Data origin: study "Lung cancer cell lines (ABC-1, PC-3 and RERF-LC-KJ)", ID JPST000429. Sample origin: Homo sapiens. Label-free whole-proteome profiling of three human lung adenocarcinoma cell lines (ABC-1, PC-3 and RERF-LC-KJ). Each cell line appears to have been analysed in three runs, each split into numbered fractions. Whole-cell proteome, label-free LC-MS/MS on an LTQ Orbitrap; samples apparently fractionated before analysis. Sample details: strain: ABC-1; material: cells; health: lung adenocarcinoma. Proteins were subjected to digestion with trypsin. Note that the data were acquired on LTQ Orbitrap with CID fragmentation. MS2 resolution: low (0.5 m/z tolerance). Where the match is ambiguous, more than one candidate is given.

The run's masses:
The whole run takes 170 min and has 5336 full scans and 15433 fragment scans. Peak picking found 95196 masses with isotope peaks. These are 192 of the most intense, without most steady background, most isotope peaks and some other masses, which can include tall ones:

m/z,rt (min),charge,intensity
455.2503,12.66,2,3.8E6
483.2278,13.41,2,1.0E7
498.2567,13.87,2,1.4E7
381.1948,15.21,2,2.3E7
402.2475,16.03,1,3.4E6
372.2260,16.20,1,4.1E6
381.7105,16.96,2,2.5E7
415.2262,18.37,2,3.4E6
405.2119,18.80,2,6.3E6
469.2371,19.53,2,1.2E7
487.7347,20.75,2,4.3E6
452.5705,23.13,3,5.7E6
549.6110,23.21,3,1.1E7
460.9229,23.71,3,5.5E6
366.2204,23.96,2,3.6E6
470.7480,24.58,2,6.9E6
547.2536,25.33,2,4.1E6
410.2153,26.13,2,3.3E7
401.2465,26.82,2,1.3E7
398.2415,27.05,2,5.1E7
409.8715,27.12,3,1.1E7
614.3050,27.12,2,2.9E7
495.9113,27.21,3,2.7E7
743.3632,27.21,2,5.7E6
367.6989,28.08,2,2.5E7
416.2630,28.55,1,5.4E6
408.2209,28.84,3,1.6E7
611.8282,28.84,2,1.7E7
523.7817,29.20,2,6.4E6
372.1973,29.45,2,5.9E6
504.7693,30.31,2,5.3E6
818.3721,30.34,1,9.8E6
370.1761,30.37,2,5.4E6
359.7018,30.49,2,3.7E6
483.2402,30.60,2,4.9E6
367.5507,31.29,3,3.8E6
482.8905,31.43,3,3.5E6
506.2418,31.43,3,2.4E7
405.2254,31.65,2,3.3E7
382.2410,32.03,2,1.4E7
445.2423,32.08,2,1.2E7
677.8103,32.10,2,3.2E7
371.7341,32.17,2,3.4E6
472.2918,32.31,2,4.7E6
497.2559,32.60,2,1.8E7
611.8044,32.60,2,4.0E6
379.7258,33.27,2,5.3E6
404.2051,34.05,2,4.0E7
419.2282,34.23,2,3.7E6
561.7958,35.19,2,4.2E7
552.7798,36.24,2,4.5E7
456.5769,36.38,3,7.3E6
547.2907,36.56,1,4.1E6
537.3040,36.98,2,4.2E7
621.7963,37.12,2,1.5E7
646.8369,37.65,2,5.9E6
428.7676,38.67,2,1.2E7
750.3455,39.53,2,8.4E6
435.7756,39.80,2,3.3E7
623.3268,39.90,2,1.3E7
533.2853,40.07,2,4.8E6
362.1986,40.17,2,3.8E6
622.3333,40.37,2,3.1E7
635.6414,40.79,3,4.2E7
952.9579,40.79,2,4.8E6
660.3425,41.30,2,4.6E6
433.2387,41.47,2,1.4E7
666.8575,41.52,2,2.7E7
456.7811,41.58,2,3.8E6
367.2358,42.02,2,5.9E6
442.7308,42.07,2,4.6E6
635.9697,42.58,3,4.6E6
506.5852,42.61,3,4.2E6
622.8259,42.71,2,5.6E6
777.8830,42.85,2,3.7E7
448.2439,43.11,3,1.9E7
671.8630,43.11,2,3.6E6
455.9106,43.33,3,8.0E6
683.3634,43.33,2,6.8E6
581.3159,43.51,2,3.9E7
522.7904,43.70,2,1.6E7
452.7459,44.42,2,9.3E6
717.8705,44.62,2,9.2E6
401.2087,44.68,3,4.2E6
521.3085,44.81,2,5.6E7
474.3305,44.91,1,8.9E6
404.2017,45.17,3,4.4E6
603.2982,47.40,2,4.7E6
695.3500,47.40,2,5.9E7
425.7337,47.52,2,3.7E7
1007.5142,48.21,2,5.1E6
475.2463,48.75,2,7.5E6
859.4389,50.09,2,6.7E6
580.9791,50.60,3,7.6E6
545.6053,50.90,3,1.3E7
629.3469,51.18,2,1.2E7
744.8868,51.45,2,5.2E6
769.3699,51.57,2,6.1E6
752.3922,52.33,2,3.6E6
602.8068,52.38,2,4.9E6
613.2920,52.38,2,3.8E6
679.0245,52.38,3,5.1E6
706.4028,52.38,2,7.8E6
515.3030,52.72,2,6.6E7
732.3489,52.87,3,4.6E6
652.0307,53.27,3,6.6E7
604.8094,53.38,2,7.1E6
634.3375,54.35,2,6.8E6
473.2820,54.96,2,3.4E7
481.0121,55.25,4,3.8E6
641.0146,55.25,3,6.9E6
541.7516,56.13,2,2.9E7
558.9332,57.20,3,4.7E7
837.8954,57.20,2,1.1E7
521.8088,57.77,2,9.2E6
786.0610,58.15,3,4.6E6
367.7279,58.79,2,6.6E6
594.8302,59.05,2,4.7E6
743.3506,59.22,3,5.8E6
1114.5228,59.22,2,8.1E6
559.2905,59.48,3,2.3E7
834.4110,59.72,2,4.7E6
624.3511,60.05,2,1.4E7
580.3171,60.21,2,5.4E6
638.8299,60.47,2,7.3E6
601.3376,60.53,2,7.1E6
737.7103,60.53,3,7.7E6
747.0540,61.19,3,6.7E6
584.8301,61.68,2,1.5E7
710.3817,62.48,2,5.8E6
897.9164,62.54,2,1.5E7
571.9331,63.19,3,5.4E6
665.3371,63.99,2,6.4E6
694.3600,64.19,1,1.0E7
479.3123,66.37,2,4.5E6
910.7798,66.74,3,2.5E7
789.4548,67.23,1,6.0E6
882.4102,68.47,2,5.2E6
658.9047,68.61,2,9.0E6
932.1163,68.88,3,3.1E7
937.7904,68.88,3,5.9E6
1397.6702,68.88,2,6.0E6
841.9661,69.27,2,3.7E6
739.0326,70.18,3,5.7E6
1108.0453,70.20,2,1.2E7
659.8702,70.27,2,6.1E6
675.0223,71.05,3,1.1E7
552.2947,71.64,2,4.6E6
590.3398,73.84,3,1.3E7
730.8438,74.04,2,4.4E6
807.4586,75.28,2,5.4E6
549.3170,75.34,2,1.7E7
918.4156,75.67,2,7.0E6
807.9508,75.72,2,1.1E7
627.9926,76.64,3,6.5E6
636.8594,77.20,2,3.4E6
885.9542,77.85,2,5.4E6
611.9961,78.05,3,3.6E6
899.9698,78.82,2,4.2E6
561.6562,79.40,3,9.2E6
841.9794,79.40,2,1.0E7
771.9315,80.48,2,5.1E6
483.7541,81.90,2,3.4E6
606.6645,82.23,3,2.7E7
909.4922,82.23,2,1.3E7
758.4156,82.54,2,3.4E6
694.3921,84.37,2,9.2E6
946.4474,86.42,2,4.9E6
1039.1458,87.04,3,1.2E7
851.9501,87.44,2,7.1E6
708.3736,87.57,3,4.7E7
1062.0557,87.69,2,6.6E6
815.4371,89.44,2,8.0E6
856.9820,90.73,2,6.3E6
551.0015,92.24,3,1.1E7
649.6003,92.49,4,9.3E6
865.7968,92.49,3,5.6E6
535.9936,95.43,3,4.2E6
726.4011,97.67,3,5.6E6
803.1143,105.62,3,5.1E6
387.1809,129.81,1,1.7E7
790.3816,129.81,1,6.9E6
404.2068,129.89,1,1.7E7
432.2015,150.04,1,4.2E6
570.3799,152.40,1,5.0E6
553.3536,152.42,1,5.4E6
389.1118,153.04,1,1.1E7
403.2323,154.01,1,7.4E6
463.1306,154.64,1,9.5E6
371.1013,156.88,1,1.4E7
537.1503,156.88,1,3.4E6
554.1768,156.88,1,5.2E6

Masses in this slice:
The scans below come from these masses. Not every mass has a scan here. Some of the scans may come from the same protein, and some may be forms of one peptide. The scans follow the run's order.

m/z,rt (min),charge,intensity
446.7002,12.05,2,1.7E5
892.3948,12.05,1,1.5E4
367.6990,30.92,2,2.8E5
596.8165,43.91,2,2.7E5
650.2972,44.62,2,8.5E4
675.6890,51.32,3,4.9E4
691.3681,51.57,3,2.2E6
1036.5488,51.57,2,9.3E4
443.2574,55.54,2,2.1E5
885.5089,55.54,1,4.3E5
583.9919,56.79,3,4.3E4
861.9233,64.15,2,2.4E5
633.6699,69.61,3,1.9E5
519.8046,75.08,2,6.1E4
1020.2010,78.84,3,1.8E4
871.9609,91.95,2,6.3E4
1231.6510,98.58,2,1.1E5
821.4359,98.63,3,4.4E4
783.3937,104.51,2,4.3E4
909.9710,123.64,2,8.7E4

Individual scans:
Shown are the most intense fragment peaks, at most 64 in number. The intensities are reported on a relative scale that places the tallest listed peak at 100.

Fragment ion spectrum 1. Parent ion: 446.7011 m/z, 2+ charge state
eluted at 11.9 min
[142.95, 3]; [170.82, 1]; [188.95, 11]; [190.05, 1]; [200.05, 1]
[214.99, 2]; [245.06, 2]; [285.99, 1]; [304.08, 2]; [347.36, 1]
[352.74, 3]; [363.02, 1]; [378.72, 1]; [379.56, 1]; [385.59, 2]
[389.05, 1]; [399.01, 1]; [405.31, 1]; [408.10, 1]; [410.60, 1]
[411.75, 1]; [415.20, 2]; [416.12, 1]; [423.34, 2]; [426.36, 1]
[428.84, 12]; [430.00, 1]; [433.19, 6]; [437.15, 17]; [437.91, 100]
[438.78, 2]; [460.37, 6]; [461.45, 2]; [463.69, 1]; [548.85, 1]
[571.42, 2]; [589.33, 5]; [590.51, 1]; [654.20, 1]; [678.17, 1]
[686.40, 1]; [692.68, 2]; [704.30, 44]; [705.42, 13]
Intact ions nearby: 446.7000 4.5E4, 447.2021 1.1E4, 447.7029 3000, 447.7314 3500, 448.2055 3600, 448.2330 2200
Assignment: STDEPSEK
Reliability: near certain
From: Fructose-1,6-bisphosphatase 1 (FBP1, P09467)
Annotation: b2 188.95 | y6++ 352.74 | b4 433.19 | prec-H2O++ 437.91 | y4 460.37 | y4 M+1 461.45 | y5-H2O 571.42 | y5 589.33 | y5 M+1 590.51 | y6 704.30 | y6 M+1 705.42

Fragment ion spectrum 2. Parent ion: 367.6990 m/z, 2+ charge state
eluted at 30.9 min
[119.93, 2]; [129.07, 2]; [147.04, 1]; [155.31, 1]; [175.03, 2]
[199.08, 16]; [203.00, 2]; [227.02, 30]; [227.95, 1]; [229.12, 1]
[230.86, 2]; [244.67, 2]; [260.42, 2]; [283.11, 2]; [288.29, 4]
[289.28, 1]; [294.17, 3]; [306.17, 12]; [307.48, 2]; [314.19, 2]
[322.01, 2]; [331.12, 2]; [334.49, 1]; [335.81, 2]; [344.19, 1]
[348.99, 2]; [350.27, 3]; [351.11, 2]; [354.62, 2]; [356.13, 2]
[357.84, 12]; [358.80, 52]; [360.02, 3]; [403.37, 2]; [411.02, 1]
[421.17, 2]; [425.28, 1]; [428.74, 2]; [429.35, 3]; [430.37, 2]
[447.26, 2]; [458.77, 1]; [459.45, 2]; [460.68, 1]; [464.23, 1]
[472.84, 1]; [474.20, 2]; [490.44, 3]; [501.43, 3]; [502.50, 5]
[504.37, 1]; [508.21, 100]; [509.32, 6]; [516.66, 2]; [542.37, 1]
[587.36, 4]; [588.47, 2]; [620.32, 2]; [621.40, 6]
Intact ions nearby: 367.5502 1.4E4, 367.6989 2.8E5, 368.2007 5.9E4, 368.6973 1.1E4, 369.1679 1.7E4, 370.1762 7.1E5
Assignment: IMNAASK
Reliability: very likely
From: Centrosomal protein of 152 kDa (CEP152, O94986)
Annotation: b2-H2O 227.02 | y3-NH3 288.29 | a3 331.12 | prec-H2O++ 358.80 | y5 490.44 | b5 501.43 | y6 621.40

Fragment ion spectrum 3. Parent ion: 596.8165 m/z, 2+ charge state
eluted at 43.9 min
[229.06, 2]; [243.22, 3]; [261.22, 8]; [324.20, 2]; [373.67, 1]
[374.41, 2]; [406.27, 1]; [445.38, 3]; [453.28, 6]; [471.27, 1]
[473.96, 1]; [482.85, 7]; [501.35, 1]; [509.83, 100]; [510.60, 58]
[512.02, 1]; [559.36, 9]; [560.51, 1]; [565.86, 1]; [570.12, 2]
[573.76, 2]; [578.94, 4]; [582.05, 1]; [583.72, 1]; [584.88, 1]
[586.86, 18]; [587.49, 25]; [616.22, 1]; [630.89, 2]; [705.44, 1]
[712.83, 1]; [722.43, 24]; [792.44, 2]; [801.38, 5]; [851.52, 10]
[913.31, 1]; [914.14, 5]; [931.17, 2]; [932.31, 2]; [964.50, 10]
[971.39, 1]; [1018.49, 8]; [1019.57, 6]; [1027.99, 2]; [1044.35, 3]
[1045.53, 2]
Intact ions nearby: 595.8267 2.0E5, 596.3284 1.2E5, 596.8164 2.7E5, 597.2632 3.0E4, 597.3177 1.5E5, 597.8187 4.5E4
Assignment: EVLEYNAIGGK
Reliability: near certain
From: Farnesyl pyrophosphate synthase (FDPS, P14324)
Annotation: y3-H2O 243.22 | y3 261.22 | y4 374.41 | y5 445.38 | b4-H2O 453.28 | y9++ 482.85 | y6 559.36 | y6 M+1 560.51 | prec-H2O++ 587.49 | y7 722.43 | b7-H2O 801.38 | y8 851.52 | b8 932.31 | y9 964.50 | a10 1018.49

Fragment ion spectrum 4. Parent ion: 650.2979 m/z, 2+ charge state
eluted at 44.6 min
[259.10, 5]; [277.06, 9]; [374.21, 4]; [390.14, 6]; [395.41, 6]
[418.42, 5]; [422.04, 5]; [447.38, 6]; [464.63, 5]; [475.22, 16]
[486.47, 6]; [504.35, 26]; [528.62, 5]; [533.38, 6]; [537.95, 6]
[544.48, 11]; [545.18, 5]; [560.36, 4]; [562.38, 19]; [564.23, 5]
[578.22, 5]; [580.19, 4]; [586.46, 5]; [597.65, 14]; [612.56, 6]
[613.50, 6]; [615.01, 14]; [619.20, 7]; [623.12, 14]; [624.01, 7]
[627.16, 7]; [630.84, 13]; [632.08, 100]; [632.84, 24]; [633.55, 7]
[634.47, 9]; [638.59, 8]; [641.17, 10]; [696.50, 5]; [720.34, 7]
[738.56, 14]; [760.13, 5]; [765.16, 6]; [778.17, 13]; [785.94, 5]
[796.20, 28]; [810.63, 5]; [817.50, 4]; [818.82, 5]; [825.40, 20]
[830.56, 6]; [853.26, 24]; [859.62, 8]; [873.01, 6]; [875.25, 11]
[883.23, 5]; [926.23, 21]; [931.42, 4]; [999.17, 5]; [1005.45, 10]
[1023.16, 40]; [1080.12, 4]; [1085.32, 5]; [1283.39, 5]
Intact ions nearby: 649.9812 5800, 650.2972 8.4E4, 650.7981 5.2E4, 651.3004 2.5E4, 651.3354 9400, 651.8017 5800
Assignment: QSSATSSFGGLGGGS
Reliability: near certain
From: Keratin, type I cytoskeletal 19 (KRT19, P08727) (or a close relative)
Annotation: y4-H2O 259.10 | y4 277.06 | b4 374.21 | y5 390.14 | b5 475.22 | y7 504.35 | b6-NH3 545.18 | b6 562.38 | b7-NH3 632.08 | prec-H2O++ 641.17 | y9-H2O 720.34 | y9 738.56 | b8-H2O 778.17 | b8 796.20 | y10 825.40 | b9 853.26 | y11 926.23 | b11-H2O 1005.45 | b11 1023.16

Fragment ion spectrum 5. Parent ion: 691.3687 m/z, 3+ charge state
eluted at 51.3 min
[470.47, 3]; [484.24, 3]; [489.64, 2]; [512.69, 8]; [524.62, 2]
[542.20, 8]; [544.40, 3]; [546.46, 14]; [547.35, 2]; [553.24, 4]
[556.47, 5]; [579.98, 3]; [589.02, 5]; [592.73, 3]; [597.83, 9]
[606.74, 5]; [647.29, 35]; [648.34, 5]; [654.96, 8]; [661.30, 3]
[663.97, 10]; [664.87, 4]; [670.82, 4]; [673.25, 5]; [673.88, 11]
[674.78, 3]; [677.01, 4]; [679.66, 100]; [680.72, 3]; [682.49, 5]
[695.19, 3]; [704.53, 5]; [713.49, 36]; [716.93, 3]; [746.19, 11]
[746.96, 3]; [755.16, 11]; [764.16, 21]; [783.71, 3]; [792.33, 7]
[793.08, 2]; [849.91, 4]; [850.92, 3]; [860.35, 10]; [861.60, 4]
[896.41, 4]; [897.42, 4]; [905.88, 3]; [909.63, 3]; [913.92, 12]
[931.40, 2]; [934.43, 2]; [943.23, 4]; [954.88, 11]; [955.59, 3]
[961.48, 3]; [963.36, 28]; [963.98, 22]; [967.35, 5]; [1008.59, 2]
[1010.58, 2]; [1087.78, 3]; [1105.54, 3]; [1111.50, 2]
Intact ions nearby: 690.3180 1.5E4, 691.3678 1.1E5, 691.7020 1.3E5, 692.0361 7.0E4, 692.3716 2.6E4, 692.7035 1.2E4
Assignment: AGIAHLYGIAGSTNVTGDQVK
Reliability: near certain
From: Fructose-1,6-bisphosphatase 1 (FBP1, P09467)
Annotation: y5 546.46 | y5 M+1 547.35 | b13-H2O++ 597.83 | y6 647.29 | y6 M+1 648.34 | b14++ 663.97 | y14++ 673.88 | b15++ 713.49 | y7 746.19 | b16++ 764.16 | y8 860.35 | b9 896.41 | b19++ 913.92 | b20-NH3++ or b20-H2O++ 954.88 | y9 961.48 | b20++ 963.36 | b10 967.35 | y11 1105.54 | b12 1111.50

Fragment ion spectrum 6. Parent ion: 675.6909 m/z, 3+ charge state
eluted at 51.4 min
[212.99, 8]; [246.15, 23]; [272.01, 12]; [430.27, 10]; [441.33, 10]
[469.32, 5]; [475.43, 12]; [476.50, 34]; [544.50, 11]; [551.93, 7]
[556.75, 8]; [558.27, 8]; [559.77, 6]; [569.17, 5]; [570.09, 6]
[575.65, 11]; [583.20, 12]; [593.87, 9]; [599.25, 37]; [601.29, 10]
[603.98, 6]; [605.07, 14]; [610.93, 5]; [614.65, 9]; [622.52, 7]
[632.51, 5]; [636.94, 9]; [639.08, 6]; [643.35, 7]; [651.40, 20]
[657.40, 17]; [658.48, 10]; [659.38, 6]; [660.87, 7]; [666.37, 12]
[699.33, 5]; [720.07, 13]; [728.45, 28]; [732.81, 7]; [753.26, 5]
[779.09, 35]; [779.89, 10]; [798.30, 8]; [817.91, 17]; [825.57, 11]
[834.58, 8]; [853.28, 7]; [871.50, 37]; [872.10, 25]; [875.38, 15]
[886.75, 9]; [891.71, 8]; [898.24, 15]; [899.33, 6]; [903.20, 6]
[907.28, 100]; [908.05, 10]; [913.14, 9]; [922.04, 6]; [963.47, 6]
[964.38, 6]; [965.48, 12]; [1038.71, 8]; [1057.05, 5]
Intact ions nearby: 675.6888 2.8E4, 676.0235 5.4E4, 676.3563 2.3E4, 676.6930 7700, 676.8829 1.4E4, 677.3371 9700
Assignment: VLAGQTLDINMAGEPKPDR
Reliability: likely
From: RNA-binding protein Raly (RALY, Q9UKM9), if the peptide is right
Annotation: b2 212.99 | a5 441.33 | b5 469.32 | y11++ or b12++ 614.65 | b7-NH3 666.37 | y13++ 728.45 | y14++ 779.09 | y16++ 871.50 | y17++ 907.28 | y18++ 963.47

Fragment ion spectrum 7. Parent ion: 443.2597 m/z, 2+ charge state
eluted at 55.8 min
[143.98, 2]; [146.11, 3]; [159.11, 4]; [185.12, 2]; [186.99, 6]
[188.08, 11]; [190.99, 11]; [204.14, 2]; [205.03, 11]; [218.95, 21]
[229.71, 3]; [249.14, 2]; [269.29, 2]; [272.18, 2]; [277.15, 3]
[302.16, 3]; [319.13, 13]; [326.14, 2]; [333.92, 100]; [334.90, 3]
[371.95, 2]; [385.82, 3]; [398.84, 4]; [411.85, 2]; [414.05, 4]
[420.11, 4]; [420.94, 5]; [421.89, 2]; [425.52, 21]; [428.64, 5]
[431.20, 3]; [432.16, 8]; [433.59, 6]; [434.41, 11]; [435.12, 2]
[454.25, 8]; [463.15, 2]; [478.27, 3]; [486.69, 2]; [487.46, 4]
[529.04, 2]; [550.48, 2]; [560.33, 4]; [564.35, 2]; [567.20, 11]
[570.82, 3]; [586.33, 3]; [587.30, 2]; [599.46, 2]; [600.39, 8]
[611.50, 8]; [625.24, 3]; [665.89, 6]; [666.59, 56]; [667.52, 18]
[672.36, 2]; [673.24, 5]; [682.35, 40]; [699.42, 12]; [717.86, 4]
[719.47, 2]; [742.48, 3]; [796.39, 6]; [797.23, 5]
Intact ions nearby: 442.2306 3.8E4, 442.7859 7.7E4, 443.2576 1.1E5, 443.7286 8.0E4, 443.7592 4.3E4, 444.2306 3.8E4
Assignment: IVLQIDNA
Reliability: near certain
From: Keratin, type I cytoskeletal 19 (KRT19, P08727) (or a close relative)
Annotation: a2 185.12 | y2-NH3 186.99 | y3 319.13 | b3 326.14 | y4-H2O 414.05 | y4 432.16 | prec-H2O++ 434.41 | b4 454.25 | b5 567.20 | y6 673.24 | b6 682.35 | b7 796.39

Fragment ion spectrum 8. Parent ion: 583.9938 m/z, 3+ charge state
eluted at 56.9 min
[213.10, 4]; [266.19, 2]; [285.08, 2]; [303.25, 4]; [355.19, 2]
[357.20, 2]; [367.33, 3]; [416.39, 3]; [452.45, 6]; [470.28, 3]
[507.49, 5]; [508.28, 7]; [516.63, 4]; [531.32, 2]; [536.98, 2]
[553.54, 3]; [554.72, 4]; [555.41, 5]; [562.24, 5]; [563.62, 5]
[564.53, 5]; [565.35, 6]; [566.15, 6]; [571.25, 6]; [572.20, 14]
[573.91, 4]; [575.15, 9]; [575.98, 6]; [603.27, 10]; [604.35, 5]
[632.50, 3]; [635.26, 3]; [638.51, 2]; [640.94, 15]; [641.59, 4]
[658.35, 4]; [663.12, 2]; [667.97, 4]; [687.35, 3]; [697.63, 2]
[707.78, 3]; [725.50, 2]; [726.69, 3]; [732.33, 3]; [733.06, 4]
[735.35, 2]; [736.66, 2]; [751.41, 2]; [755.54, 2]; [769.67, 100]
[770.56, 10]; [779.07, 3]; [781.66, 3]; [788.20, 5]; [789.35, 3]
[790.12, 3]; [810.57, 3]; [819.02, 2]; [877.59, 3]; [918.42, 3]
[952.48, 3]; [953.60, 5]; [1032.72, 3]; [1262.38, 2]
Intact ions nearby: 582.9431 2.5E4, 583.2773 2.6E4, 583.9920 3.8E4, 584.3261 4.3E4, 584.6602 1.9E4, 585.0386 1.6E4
Assignment: unidentified

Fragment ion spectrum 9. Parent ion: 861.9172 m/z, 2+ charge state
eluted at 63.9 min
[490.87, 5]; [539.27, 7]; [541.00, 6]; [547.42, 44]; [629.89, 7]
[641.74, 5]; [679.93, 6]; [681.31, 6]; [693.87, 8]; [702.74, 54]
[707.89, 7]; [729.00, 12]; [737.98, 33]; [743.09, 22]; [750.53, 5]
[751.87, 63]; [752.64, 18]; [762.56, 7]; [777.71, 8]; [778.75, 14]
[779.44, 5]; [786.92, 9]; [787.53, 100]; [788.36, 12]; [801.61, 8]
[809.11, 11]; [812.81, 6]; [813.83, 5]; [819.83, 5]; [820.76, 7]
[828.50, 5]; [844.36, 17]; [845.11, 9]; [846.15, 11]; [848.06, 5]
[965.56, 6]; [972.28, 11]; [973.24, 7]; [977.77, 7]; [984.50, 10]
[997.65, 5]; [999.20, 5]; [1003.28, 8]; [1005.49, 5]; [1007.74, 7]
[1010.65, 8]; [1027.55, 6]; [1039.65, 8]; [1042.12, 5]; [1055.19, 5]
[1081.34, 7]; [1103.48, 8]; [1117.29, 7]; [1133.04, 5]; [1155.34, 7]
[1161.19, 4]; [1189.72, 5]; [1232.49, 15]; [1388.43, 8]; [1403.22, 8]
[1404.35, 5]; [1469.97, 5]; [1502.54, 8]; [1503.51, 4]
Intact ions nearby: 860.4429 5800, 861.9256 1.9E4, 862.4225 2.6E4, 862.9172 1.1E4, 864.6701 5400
Assignment: VTYLVHNFEEGGGVAM
Reliability: very likely
From: Isocitrate dehydrogenase [NADP] cytoplasmic (IDH1, O75874)
Annotation: b13++ 702.74 | b14++ 751.87 | b15++ 787.53 | b7-H2O 809.11 | y10 1010.65 | b9 1103.48 | b10 1232.49 | b14 1502.54 | b14 M+1 1503.51

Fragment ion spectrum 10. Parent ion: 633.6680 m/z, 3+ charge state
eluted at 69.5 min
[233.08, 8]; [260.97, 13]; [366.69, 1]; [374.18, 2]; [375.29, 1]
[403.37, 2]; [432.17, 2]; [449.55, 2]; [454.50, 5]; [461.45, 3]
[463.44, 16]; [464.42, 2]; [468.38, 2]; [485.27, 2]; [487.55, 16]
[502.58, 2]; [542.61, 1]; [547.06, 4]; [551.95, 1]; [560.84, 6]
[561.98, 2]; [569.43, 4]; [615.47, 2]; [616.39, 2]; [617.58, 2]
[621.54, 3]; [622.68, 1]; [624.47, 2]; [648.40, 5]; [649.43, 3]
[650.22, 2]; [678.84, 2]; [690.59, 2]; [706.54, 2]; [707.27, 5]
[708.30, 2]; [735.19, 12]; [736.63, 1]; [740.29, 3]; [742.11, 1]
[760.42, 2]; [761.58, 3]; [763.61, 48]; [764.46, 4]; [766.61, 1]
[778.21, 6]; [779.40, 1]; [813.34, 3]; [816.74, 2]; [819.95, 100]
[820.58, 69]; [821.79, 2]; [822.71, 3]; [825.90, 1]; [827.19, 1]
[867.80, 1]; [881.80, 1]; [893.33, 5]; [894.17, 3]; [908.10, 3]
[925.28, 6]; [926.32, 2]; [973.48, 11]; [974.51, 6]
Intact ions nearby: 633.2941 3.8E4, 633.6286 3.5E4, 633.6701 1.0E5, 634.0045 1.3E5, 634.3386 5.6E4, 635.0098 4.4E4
Assignment: not identified

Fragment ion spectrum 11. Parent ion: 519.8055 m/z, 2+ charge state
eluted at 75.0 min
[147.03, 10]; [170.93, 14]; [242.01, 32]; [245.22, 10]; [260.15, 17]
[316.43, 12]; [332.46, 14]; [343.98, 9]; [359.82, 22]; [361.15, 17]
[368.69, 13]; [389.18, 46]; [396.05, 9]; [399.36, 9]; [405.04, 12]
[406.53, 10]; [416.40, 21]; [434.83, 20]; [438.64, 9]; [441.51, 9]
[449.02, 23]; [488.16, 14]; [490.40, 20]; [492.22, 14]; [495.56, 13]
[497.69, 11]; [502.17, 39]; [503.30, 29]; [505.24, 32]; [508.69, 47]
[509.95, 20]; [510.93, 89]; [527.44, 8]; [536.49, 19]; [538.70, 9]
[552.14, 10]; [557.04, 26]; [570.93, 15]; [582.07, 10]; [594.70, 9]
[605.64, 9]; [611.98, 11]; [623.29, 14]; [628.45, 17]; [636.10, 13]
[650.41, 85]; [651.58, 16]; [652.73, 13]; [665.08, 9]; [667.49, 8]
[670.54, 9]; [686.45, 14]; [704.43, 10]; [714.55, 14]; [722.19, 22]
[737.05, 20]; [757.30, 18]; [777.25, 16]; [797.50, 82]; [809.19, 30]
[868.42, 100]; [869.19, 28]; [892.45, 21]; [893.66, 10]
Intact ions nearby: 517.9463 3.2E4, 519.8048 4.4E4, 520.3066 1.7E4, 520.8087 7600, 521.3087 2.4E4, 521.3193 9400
Assignment: GLAFFSVGLK
Reliability: near certain
From: Serum paraoxonase/arylesterase 2 (PON2, Q15165)
Annotation: y1 147.03 | b2 170.93 | b3 242.01 | y2 260.15 | a4 361.15 | b4 389.18 | y7++ or y4-NH3 399.36 | y4 416.40 | y8++ 434.83 | prec-H2O++ 510.93 | b6 623.29 | y6 650.41 | y6 M+1 651.58 | b7-H2O 704.43 | b7 722.19 | y7 797.50 | y8 868.42 | b9 892.45

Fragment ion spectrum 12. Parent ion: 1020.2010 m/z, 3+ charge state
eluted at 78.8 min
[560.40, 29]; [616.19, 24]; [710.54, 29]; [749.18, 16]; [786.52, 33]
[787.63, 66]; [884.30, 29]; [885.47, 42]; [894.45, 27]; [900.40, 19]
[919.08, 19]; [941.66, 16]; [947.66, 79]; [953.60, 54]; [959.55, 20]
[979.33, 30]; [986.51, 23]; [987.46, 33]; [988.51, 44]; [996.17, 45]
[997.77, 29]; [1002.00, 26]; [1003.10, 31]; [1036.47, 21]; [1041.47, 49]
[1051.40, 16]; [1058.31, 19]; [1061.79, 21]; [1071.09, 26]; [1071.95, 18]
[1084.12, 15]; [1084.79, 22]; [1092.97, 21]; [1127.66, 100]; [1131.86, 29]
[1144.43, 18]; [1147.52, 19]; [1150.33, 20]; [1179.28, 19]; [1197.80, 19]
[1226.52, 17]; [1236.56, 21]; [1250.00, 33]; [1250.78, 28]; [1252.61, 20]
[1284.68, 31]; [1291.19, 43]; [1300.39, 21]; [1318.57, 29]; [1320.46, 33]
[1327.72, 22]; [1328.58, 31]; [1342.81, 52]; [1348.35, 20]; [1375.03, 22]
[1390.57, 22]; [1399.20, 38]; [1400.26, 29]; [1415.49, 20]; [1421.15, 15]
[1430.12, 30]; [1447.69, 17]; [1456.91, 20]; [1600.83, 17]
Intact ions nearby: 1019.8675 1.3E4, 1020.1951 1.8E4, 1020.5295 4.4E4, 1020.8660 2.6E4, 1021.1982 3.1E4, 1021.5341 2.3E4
Assignment: TVPPAVTGITFLSGGQSEEEASINLNAIN(deam)K
Reliability: toss-up
Runners-up: TVPPAVTGITFLSGGQSEEEASINLN(deam)AINK, long shot; TVPPAVTGITFLSGGQSEEEASIN(deam)LNAINK, long shot
Same sequence; the site is what is uncertain.
From: Fructose-bisphosphate aldolase A (ALDOA, P04075)
Annotation under the best match: y5 560.40 | y7 787.63 | y8 900.40 | y9 987.46 | b21++ 1036.47 | y20++ 1061.79 | b22-H2O++ 1071.09 | b11 1084.79 | b23-H2O++ 1127.66 | b12 1197.80 | b25++ 1250.00 | b13 1284.68 | b27++ 1342.81 | b28-H2O++ 1390.57 | b28++ 1399.20 | y28++ 1430.12 | b29++ 1456.91

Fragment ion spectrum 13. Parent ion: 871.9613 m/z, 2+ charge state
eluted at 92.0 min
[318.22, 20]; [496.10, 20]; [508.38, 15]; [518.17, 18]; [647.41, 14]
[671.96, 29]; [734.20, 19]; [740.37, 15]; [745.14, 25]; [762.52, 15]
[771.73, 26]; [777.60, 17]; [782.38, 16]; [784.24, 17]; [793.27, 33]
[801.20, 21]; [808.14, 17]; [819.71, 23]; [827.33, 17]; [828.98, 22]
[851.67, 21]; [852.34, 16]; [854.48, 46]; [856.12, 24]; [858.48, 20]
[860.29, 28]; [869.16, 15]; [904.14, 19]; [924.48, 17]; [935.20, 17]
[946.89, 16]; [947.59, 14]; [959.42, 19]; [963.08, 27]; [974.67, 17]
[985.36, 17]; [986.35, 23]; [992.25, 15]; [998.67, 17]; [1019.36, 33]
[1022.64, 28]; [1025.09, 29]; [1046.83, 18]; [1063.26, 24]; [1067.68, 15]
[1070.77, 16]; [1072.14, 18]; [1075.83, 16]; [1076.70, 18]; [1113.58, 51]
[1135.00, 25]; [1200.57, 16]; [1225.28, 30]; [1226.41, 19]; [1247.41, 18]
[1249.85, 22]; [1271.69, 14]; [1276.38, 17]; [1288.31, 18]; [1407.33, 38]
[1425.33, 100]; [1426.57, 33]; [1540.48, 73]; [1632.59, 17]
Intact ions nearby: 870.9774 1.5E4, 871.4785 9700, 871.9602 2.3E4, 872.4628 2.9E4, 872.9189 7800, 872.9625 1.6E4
Assignment: VLELDTLVDNLSIDPS
Reliability: near certain
From: Serum paraoxonase/arylesterase 2 (PON2, Q15165)
Annotation: y5 518.17 | y7 745.14 | b7 784.24 | y8 860.29 | y9 959.42 | y10 1072.14 | b11 1225.28 | b11 M+1 1226.41 | y12 1288.31 | b13 1425.33 | b14 1540.48

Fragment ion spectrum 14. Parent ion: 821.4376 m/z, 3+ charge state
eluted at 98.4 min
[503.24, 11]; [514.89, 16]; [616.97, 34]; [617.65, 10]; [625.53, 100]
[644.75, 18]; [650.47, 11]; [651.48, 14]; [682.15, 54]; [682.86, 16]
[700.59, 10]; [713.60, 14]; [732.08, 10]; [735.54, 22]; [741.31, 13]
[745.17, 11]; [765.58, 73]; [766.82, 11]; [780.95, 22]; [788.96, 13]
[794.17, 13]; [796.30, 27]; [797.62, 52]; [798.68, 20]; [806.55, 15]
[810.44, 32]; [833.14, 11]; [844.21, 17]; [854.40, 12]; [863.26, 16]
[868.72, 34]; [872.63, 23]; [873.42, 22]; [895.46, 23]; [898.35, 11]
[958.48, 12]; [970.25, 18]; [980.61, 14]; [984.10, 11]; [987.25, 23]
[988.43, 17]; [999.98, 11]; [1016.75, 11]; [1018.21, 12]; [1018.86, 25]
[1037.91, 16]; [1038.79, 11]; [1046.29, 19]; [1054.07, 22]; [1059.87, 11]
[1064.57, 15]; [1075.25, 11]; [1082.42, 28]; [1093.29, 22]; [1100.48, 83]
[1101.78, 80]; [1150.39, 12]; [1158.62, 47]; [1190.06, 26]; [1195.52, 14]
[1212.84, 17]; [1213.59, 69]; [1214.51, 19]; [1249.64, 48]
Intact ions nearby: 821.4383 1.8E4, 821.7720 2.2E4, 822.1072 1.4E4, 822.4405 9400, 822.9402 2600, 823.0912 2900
Compared with scan 11, the neutral mass is about 1423.69 Da heavier. The peaks in common include that scan's y6, y7 and y8.
Assignment: GIEAGSEDIDILPNGLAFFSVGLK
Reliability: near certain
From: Serum paraoxonase/arylesterase 2 (PON2, Q15165)
Annotation: y5 503.24 | y12++ 625.53 | y6 650.47 | y13++ 682.15 | b15++ or b8-H2O 741.31 | y15++ 796.30 | y7 797.62 | y7 M+1 798.68 | b9-H2O 854.40 | y8 868.72 | b19++ 980.61 | y19++ 1018.21 | b11-H2O or y21++ 1082.42 | b11 1100.48 | b22++ 1101.78 | b23++ 1158.62 | b12 1213.59 | b12 M+1 1214.51 | y12 1249.64

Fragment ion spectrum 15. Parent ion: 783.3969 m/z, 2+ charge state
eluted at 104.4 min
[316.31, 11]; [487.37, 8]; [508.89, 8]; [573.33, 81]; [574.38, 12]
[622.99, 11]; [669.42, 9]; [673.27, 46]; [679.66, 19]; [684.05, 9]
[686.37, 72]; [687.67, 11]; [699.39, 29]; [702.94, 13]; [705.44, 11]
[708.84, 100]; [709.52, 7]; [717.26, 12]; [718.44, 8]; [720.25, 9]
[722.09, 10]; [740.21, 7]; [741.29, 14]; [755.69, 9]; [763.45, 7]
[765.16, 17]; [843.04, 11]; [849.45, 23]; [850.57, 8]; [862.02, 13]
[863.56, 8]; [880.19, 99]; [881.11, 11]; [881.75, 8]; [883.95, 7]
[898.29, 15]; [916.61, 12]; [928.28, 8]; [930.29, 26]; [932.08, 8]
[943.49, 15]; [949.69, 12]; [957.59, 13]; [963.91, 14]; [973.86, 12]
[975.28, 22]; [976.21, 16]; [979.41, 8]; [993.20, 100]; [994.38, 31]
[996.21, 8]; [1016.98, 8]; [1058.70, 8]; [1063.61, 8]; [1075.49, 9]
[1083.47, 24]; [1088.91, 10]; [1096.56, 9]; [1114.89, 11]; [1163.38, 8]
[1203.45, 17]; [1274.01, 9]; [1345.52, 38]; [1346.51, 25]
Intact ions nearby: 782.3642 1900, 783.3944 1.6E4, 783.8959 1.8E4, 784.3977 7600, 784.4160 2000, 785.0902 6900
Assignment: TAFYSFYLPIAAAM
Reliability: near certain
From: Farnesyl pyrophosphate synthase (FDPS, P14324)
Annotation: y6 573.33 | y6 M+1 574.38 | y7 686.37 | b6-H2O 699.39 | b6 717.26 | y8 849.45 | y8 M+1 850.57 | b7 880.19 | b7 M+1 881.11 | b8-H2O 975.28 | b8-H2O M+1 976.21 | y9-NH3 979.41 | b8 993.20 | b8 M+1 994.38 | y9 996.21 | y10 1083.47 | b10 1203.45 | b12 1345.52 | b12 M+1 1346.51

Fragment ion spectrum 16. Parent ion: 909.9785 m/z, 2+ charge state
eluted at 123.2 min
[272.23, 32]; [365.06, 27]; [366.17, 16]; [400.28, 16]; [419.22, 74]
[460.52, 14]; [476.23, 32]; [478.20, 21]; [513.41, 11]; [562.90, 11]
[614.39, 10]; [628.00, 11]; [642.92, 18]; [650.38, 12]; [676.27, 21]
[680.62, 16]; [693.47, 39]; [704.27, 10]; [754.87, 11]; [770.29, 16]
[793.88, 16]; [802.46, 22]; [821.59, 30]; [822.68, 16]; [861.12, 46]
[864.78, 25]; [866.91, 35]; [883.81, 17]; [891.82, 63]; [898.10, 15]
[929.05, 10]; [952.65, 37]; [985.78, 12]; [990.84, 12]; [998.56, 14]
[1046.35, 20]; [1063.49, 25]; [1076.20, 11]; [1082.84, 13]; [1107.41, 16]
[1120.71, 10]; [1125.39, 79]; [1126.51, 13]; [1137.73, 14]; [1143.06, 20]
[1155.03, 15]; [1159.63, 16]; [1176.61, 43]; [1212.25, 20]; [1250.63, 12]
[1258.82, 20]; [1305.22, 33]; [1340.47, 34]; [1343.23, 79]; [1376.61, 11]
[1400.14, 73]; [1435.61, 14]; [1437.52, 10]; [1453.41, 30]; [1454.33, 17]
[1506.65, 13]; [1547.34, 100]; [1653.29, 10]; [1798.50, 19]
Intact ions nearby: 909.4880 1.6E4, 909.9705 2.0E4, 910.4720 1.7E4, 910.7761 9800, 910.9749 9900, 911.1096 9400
Assignment: TLQGLEIELQSQLSMK via the M+1 peak
Reliability: likely
Runners-up: TLQ(deam)GLEIELQSQLSMK, long shot
The 1 Da shift has two readings: isotope or deamidation.
From: Keratin, type I cytoskeletal 19 (KRT19, P08727) (or a close relative)
Annotation under the best match: y3 365.06 | b4 400.28 | y4 478.20 | b5 513.41 | a6 614.39 | y6-NH3 676.27 | y6 693.47 | y14++ 802.46 | y7 821.59 | y7 M+1 822.68 | y9-NH3 1046.35 | y9 1063.49 | b10-H2O 1107.41 | b10 1125.39 | b10 M+1 1126.51 | y10 1176.61 | b12 1340.47 | b13-H2O 1435.61

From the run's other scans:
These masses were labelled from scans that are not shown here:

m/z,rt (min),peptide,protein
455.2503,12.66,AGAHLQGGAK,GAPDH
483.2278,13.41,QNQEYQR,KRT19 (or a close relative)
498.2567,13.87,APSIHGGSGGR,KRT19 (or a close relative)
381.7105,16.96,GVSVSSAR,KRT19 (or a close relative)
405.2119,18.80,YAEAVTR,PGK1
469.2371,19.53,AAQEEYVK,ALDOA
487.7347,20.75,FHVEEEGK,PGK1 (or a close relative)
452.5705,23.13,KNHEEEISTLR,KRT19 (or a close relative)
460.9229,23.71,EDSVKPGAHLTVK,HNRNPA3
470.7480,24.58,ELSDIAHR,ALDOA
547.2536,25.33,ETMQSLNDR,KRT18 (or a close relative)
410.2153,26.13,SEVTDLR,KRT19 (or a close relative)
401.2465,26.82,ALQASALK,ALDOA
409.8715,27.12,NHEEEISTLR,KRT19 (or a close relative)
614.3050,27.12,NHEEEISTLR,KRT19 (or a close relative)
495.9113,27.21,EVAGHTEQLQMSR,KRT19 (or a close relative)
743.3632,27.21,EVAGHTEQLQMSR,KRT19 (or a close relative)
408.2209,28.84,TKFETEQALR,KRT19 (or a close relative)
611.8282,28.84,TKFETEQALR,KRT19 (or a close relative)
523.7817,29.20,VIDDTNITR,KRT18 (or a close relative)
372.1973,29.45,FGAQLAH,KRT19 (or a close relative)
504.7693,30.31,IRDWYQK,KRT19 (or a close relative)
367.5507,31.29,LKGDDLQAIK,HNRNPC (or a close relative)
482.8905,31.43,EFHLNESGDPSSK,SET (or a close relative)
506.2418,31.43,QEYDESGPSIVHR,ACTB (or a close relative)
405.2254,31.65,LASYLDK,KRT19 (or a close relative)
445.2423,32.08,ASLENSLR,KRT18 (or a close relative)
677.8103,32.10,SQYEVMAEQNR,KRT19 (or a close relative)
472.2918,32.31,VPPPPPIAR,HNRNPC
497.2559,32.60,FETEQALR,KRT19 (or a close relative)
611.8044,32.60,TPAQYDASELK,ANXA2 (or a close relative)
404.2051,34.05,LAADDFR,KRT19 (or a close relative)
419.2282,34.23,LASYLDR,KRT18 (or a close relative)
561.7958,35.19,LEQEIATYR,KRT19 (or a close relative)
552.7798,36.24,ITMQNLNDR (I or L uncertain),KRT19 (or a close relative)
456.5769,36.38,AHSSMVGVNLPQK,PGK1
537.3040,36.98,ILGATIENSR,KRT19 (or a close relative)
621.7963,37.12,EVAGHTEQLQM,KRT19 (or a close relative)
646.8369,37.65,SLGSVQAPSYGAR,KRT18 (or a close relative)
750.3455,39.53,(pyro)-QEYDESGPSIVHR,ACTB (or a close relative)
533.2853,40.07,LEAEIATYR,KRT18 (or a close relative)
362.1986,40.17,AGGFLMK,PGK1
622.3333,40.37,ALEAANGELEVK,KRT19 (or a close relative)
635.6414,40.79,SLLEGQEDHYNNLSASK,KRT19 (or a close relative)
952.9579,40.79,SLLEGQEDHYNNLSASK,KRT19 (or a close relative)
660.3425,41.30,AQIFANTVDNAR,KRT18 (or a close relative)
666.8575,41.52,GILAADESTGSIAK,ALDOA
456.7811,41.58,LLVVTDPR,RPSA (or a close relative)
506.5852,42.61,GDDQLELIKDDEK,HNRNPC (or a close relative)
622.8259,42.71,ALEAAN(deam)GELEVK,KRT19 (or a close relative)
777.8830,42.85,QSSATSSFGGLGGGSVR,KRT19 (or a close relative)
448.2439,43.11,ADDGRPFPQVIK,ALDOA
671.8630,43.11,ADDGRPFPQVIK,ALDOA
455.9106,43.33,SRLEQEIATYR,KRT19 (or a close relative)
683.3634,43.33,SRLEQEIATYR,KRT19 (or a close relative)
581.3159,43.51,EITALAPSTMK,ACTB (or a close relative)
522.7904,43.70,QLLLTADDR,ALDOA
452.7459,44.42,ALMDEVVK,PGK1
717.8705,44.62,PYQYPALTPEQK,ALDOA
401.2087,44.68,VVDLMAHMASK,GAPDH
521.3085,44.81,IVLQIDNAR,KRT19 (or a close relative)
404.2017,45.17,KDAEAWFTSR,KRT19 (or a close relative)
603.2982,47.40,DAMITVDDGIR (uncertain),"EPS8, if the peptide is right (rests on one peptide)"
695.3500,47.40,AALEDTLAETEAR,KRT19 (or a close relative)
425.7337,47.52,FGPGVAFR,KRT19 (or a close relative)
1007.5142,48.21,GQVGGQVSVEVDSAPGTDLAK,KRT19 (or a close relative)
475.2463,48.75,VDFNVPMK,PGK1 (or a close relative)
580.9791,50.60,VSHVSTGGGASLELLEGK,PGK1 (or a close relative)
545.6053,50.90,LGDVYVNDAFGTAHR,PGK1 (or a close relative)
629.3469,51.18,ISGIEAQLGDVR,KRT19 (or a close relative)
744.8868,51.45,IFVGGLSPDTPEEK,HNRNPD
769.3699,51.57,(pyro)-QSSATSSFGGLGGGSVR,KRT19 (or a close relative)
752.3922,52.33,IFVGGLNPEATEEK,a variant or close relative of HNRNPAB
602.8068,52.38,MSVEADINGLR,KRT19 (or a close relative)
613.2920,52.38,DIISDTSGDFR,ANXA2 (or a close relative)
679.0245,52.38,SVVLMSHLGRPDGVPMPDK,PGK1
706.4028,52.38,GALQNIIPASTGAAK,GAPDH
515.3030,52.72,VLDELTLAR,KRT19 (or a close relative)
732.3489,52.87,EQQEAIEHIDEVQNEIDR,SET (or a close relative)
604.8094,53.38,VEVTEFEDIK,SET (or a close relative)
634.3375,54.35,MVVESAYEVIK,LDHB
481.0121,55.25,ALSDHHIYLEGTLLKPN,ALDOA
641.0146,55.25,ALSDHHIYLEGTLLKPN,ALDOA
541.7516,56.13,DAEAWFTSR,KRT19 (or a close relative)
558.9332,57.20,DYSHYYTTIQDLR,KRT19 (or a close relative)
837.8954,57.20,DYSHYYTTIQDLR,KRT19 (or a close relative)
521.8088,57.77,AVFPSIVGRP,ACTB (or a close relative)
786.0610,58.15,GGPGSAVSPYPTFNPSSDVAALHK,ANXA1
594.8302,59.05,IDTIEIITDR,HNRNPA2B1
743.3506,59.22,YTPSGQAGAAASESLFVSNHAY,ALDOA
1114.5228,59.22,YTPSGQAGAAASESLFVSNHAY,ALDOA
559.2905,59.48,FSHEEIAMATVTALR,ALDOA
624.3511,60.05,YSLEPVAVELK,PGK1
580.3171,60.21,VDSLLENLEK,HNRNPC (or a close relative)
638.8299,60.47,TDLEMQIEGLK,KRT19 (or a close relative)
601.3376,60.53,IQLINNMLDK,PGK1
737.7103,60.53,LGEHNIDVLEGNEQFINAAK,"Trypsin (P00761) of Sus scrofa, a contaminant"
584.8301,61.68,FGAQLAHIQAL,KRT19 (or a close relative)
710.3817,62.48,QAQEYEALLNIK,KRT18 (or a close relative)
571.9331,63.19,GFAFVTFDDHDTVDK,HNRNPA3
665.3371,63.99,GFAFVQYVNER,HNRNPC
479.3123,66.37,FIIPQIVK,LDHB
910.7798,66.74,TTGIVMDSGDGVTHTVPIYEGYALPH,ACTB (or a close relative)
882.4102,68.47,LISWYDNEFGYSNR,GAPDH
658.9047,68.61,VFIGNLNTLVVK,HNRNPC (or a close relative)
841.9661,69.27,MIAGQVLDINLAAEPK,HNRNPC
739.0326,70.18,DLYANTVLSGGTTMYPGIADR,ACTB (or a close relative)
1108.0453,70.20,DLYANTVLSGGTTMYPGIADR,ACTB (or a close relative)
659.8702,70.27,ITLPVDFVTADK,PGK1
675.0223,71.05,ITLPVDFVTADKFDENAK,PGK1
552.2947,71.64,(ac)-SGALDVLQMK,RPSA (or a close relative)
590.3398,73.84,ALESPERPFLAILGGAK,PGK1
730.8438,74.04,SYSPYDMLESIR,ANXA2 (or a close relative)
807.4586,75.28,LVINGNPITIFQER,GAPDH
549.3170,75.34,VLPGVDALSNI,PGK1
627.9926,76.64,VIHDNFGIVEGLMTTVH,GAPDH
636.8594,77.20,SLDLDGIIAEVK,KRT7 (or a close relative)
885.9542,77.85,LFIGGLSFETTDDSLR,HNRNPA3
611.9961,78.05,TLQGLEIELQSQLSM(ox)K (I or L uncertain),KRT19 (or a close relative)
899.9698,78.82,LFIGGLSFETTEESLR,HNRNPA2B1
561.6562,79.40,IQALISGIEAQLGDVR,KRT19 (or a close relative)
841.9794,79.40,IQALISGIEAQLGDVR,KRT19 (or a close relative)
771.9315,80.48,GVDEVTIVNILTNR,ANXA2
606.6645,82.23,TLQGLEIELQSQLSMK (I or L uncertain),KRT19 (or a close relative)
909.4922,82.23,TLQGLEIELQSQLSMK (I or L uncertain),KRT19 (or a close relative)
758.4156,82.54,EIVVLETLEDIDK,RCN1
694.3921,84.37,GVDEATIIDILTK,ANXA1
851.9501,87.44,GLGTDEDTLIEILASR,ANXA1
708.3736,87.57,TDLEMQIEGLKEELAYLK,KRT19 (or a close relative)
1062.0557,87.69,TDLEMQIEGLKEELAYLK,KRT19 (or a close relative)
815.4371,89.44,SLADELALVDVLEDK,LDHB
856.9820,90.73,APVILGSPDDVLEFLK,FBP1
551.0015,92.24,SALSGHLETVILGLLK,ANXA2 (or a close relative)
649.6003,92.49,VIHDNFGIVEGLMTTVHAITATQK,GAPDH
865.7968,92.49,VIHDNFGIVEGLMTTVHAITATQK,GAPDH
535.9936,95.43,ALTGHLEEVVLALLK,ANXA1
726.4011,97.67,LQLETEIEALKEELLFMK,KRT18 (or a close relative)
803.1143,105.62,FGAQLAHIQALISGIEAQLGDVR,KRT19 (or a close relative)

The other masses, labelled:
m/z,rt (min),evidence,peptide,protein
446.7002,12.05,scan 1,STDEPSEK,FBP1
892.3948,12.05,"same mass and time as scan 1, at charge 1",STDEPSEK,FBP1
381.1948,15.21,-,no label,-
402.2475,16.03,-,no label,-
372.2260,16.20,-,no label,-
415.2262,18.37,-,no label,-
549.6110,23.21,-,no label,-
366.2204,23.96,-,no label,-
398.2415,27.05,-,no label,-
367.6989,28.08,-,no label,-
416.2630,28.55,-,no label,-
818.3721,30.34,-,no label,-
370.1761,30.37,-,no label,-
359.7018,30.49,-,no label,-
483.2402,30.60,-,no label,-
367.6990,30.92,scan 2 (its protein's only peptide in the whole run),IMNAASK,CEP152 (rests on one peptide)
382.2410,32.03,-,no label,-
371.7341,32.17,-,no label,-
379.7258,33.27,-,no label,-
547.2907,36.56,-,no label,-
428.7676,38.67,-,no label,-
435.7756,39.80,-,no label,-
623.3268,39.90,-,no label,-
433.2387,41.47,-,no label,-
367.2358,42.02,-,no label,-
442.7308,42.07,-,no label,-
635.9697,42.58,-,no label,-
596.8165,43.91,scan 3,EVLEYNAIGGK,FDPS
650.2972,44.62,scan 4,QSSATSSFGGLGGGS,KRT19 (or a close relative)
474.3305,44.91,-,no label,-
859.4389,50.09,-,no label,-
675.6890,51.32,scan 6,VLAGQTLDINMAGEPKPDR (uncertain),"RALY, if the peptide is right"
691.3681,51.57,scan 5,AGIAHLYGIAGSTNVTGDQVK,FBP1
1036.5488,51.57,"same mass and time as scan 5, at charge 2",AGIAHLYGIAGSTNVTGDQVK,FBP1
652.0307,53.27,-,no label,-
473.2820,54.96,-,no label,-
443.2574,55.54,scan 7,IVLQIDNA,KRT19 (or a close relative)
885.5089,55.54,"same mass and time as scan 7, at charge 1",IVLQIDNA,KRT19 (or a close relative)
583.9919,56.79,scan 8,no label,-
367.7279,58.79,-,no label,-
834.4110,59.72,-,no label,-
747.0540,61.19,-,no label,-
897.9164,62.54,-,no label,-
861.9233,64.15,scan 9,VTYLVHNFEEGGGVAM,IDH1
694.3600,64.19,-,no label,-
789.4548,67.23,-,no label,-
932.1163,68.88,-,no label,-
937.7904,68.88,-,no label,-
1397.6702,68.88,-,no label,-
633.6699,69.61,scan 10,no label,-
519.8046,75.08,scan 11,GLAFFSVGLK,PON2
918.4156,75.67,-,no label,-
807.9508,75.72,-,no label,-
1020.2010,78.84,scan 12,TVPPAVTGITFLSGGQSEEEASINLNAIN(deam)K (site uncertain),ALDOA
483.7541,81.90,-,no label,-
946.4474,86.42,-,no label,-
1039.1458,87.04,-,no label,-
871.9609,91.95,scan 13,VLELDTLVDNLSIDPS,PON2
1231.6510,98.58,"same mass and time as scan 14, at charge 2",GIEAGSEDIDILPNGLAFFSVGLK,PON2
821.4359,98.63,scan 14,GIEAGSEDIDILPNGLAFFSVGLK,PON2
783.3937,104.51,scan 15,TAFYSFYLPIAAAM,FDPS
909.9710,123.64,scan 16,TLQGLEIELQSQLSMK via the M+1 peak (uncertain),KRT19 (or a close relative)
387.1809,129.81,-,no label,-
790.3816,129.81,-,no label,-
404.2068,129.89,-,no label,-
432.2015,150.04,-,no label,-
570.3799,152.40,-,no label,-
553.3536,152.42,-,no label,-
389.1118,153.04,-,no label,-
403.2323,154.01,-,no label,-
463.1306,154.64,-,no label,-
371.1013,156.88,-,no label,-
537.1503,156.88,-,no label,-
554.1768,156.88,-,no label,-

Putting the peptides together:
- Scans 1 and 5: 2 peptides of Fructose-1,6-bisphosphatase 1 (FBP1, P09467). These scans cover residues 52-72 and 144-151 of its 338 residues.
- Scans 3 and 15: 2 peptides of Farnesyl pyrophosphate synthase (FDPS, P14324). These scans cover residues 113-123 and 267-280 of its 419 residues.
- Scans 4, 7 and 16: 3 peptides of Keratin, type I cytoskeletal 19 (KRT19, P08727). These scans cover residues 8-22, 151-158 and 302-317 of its 400 residues. 2 of the peptides could also come from a close relative.
- Scans 11, 13 and 14: 3 peptides of Serum paraoxonase/arylesterase 2 (PON2, Q15165). These scans cover residues 47-70 and 260-275 of its 354 residues.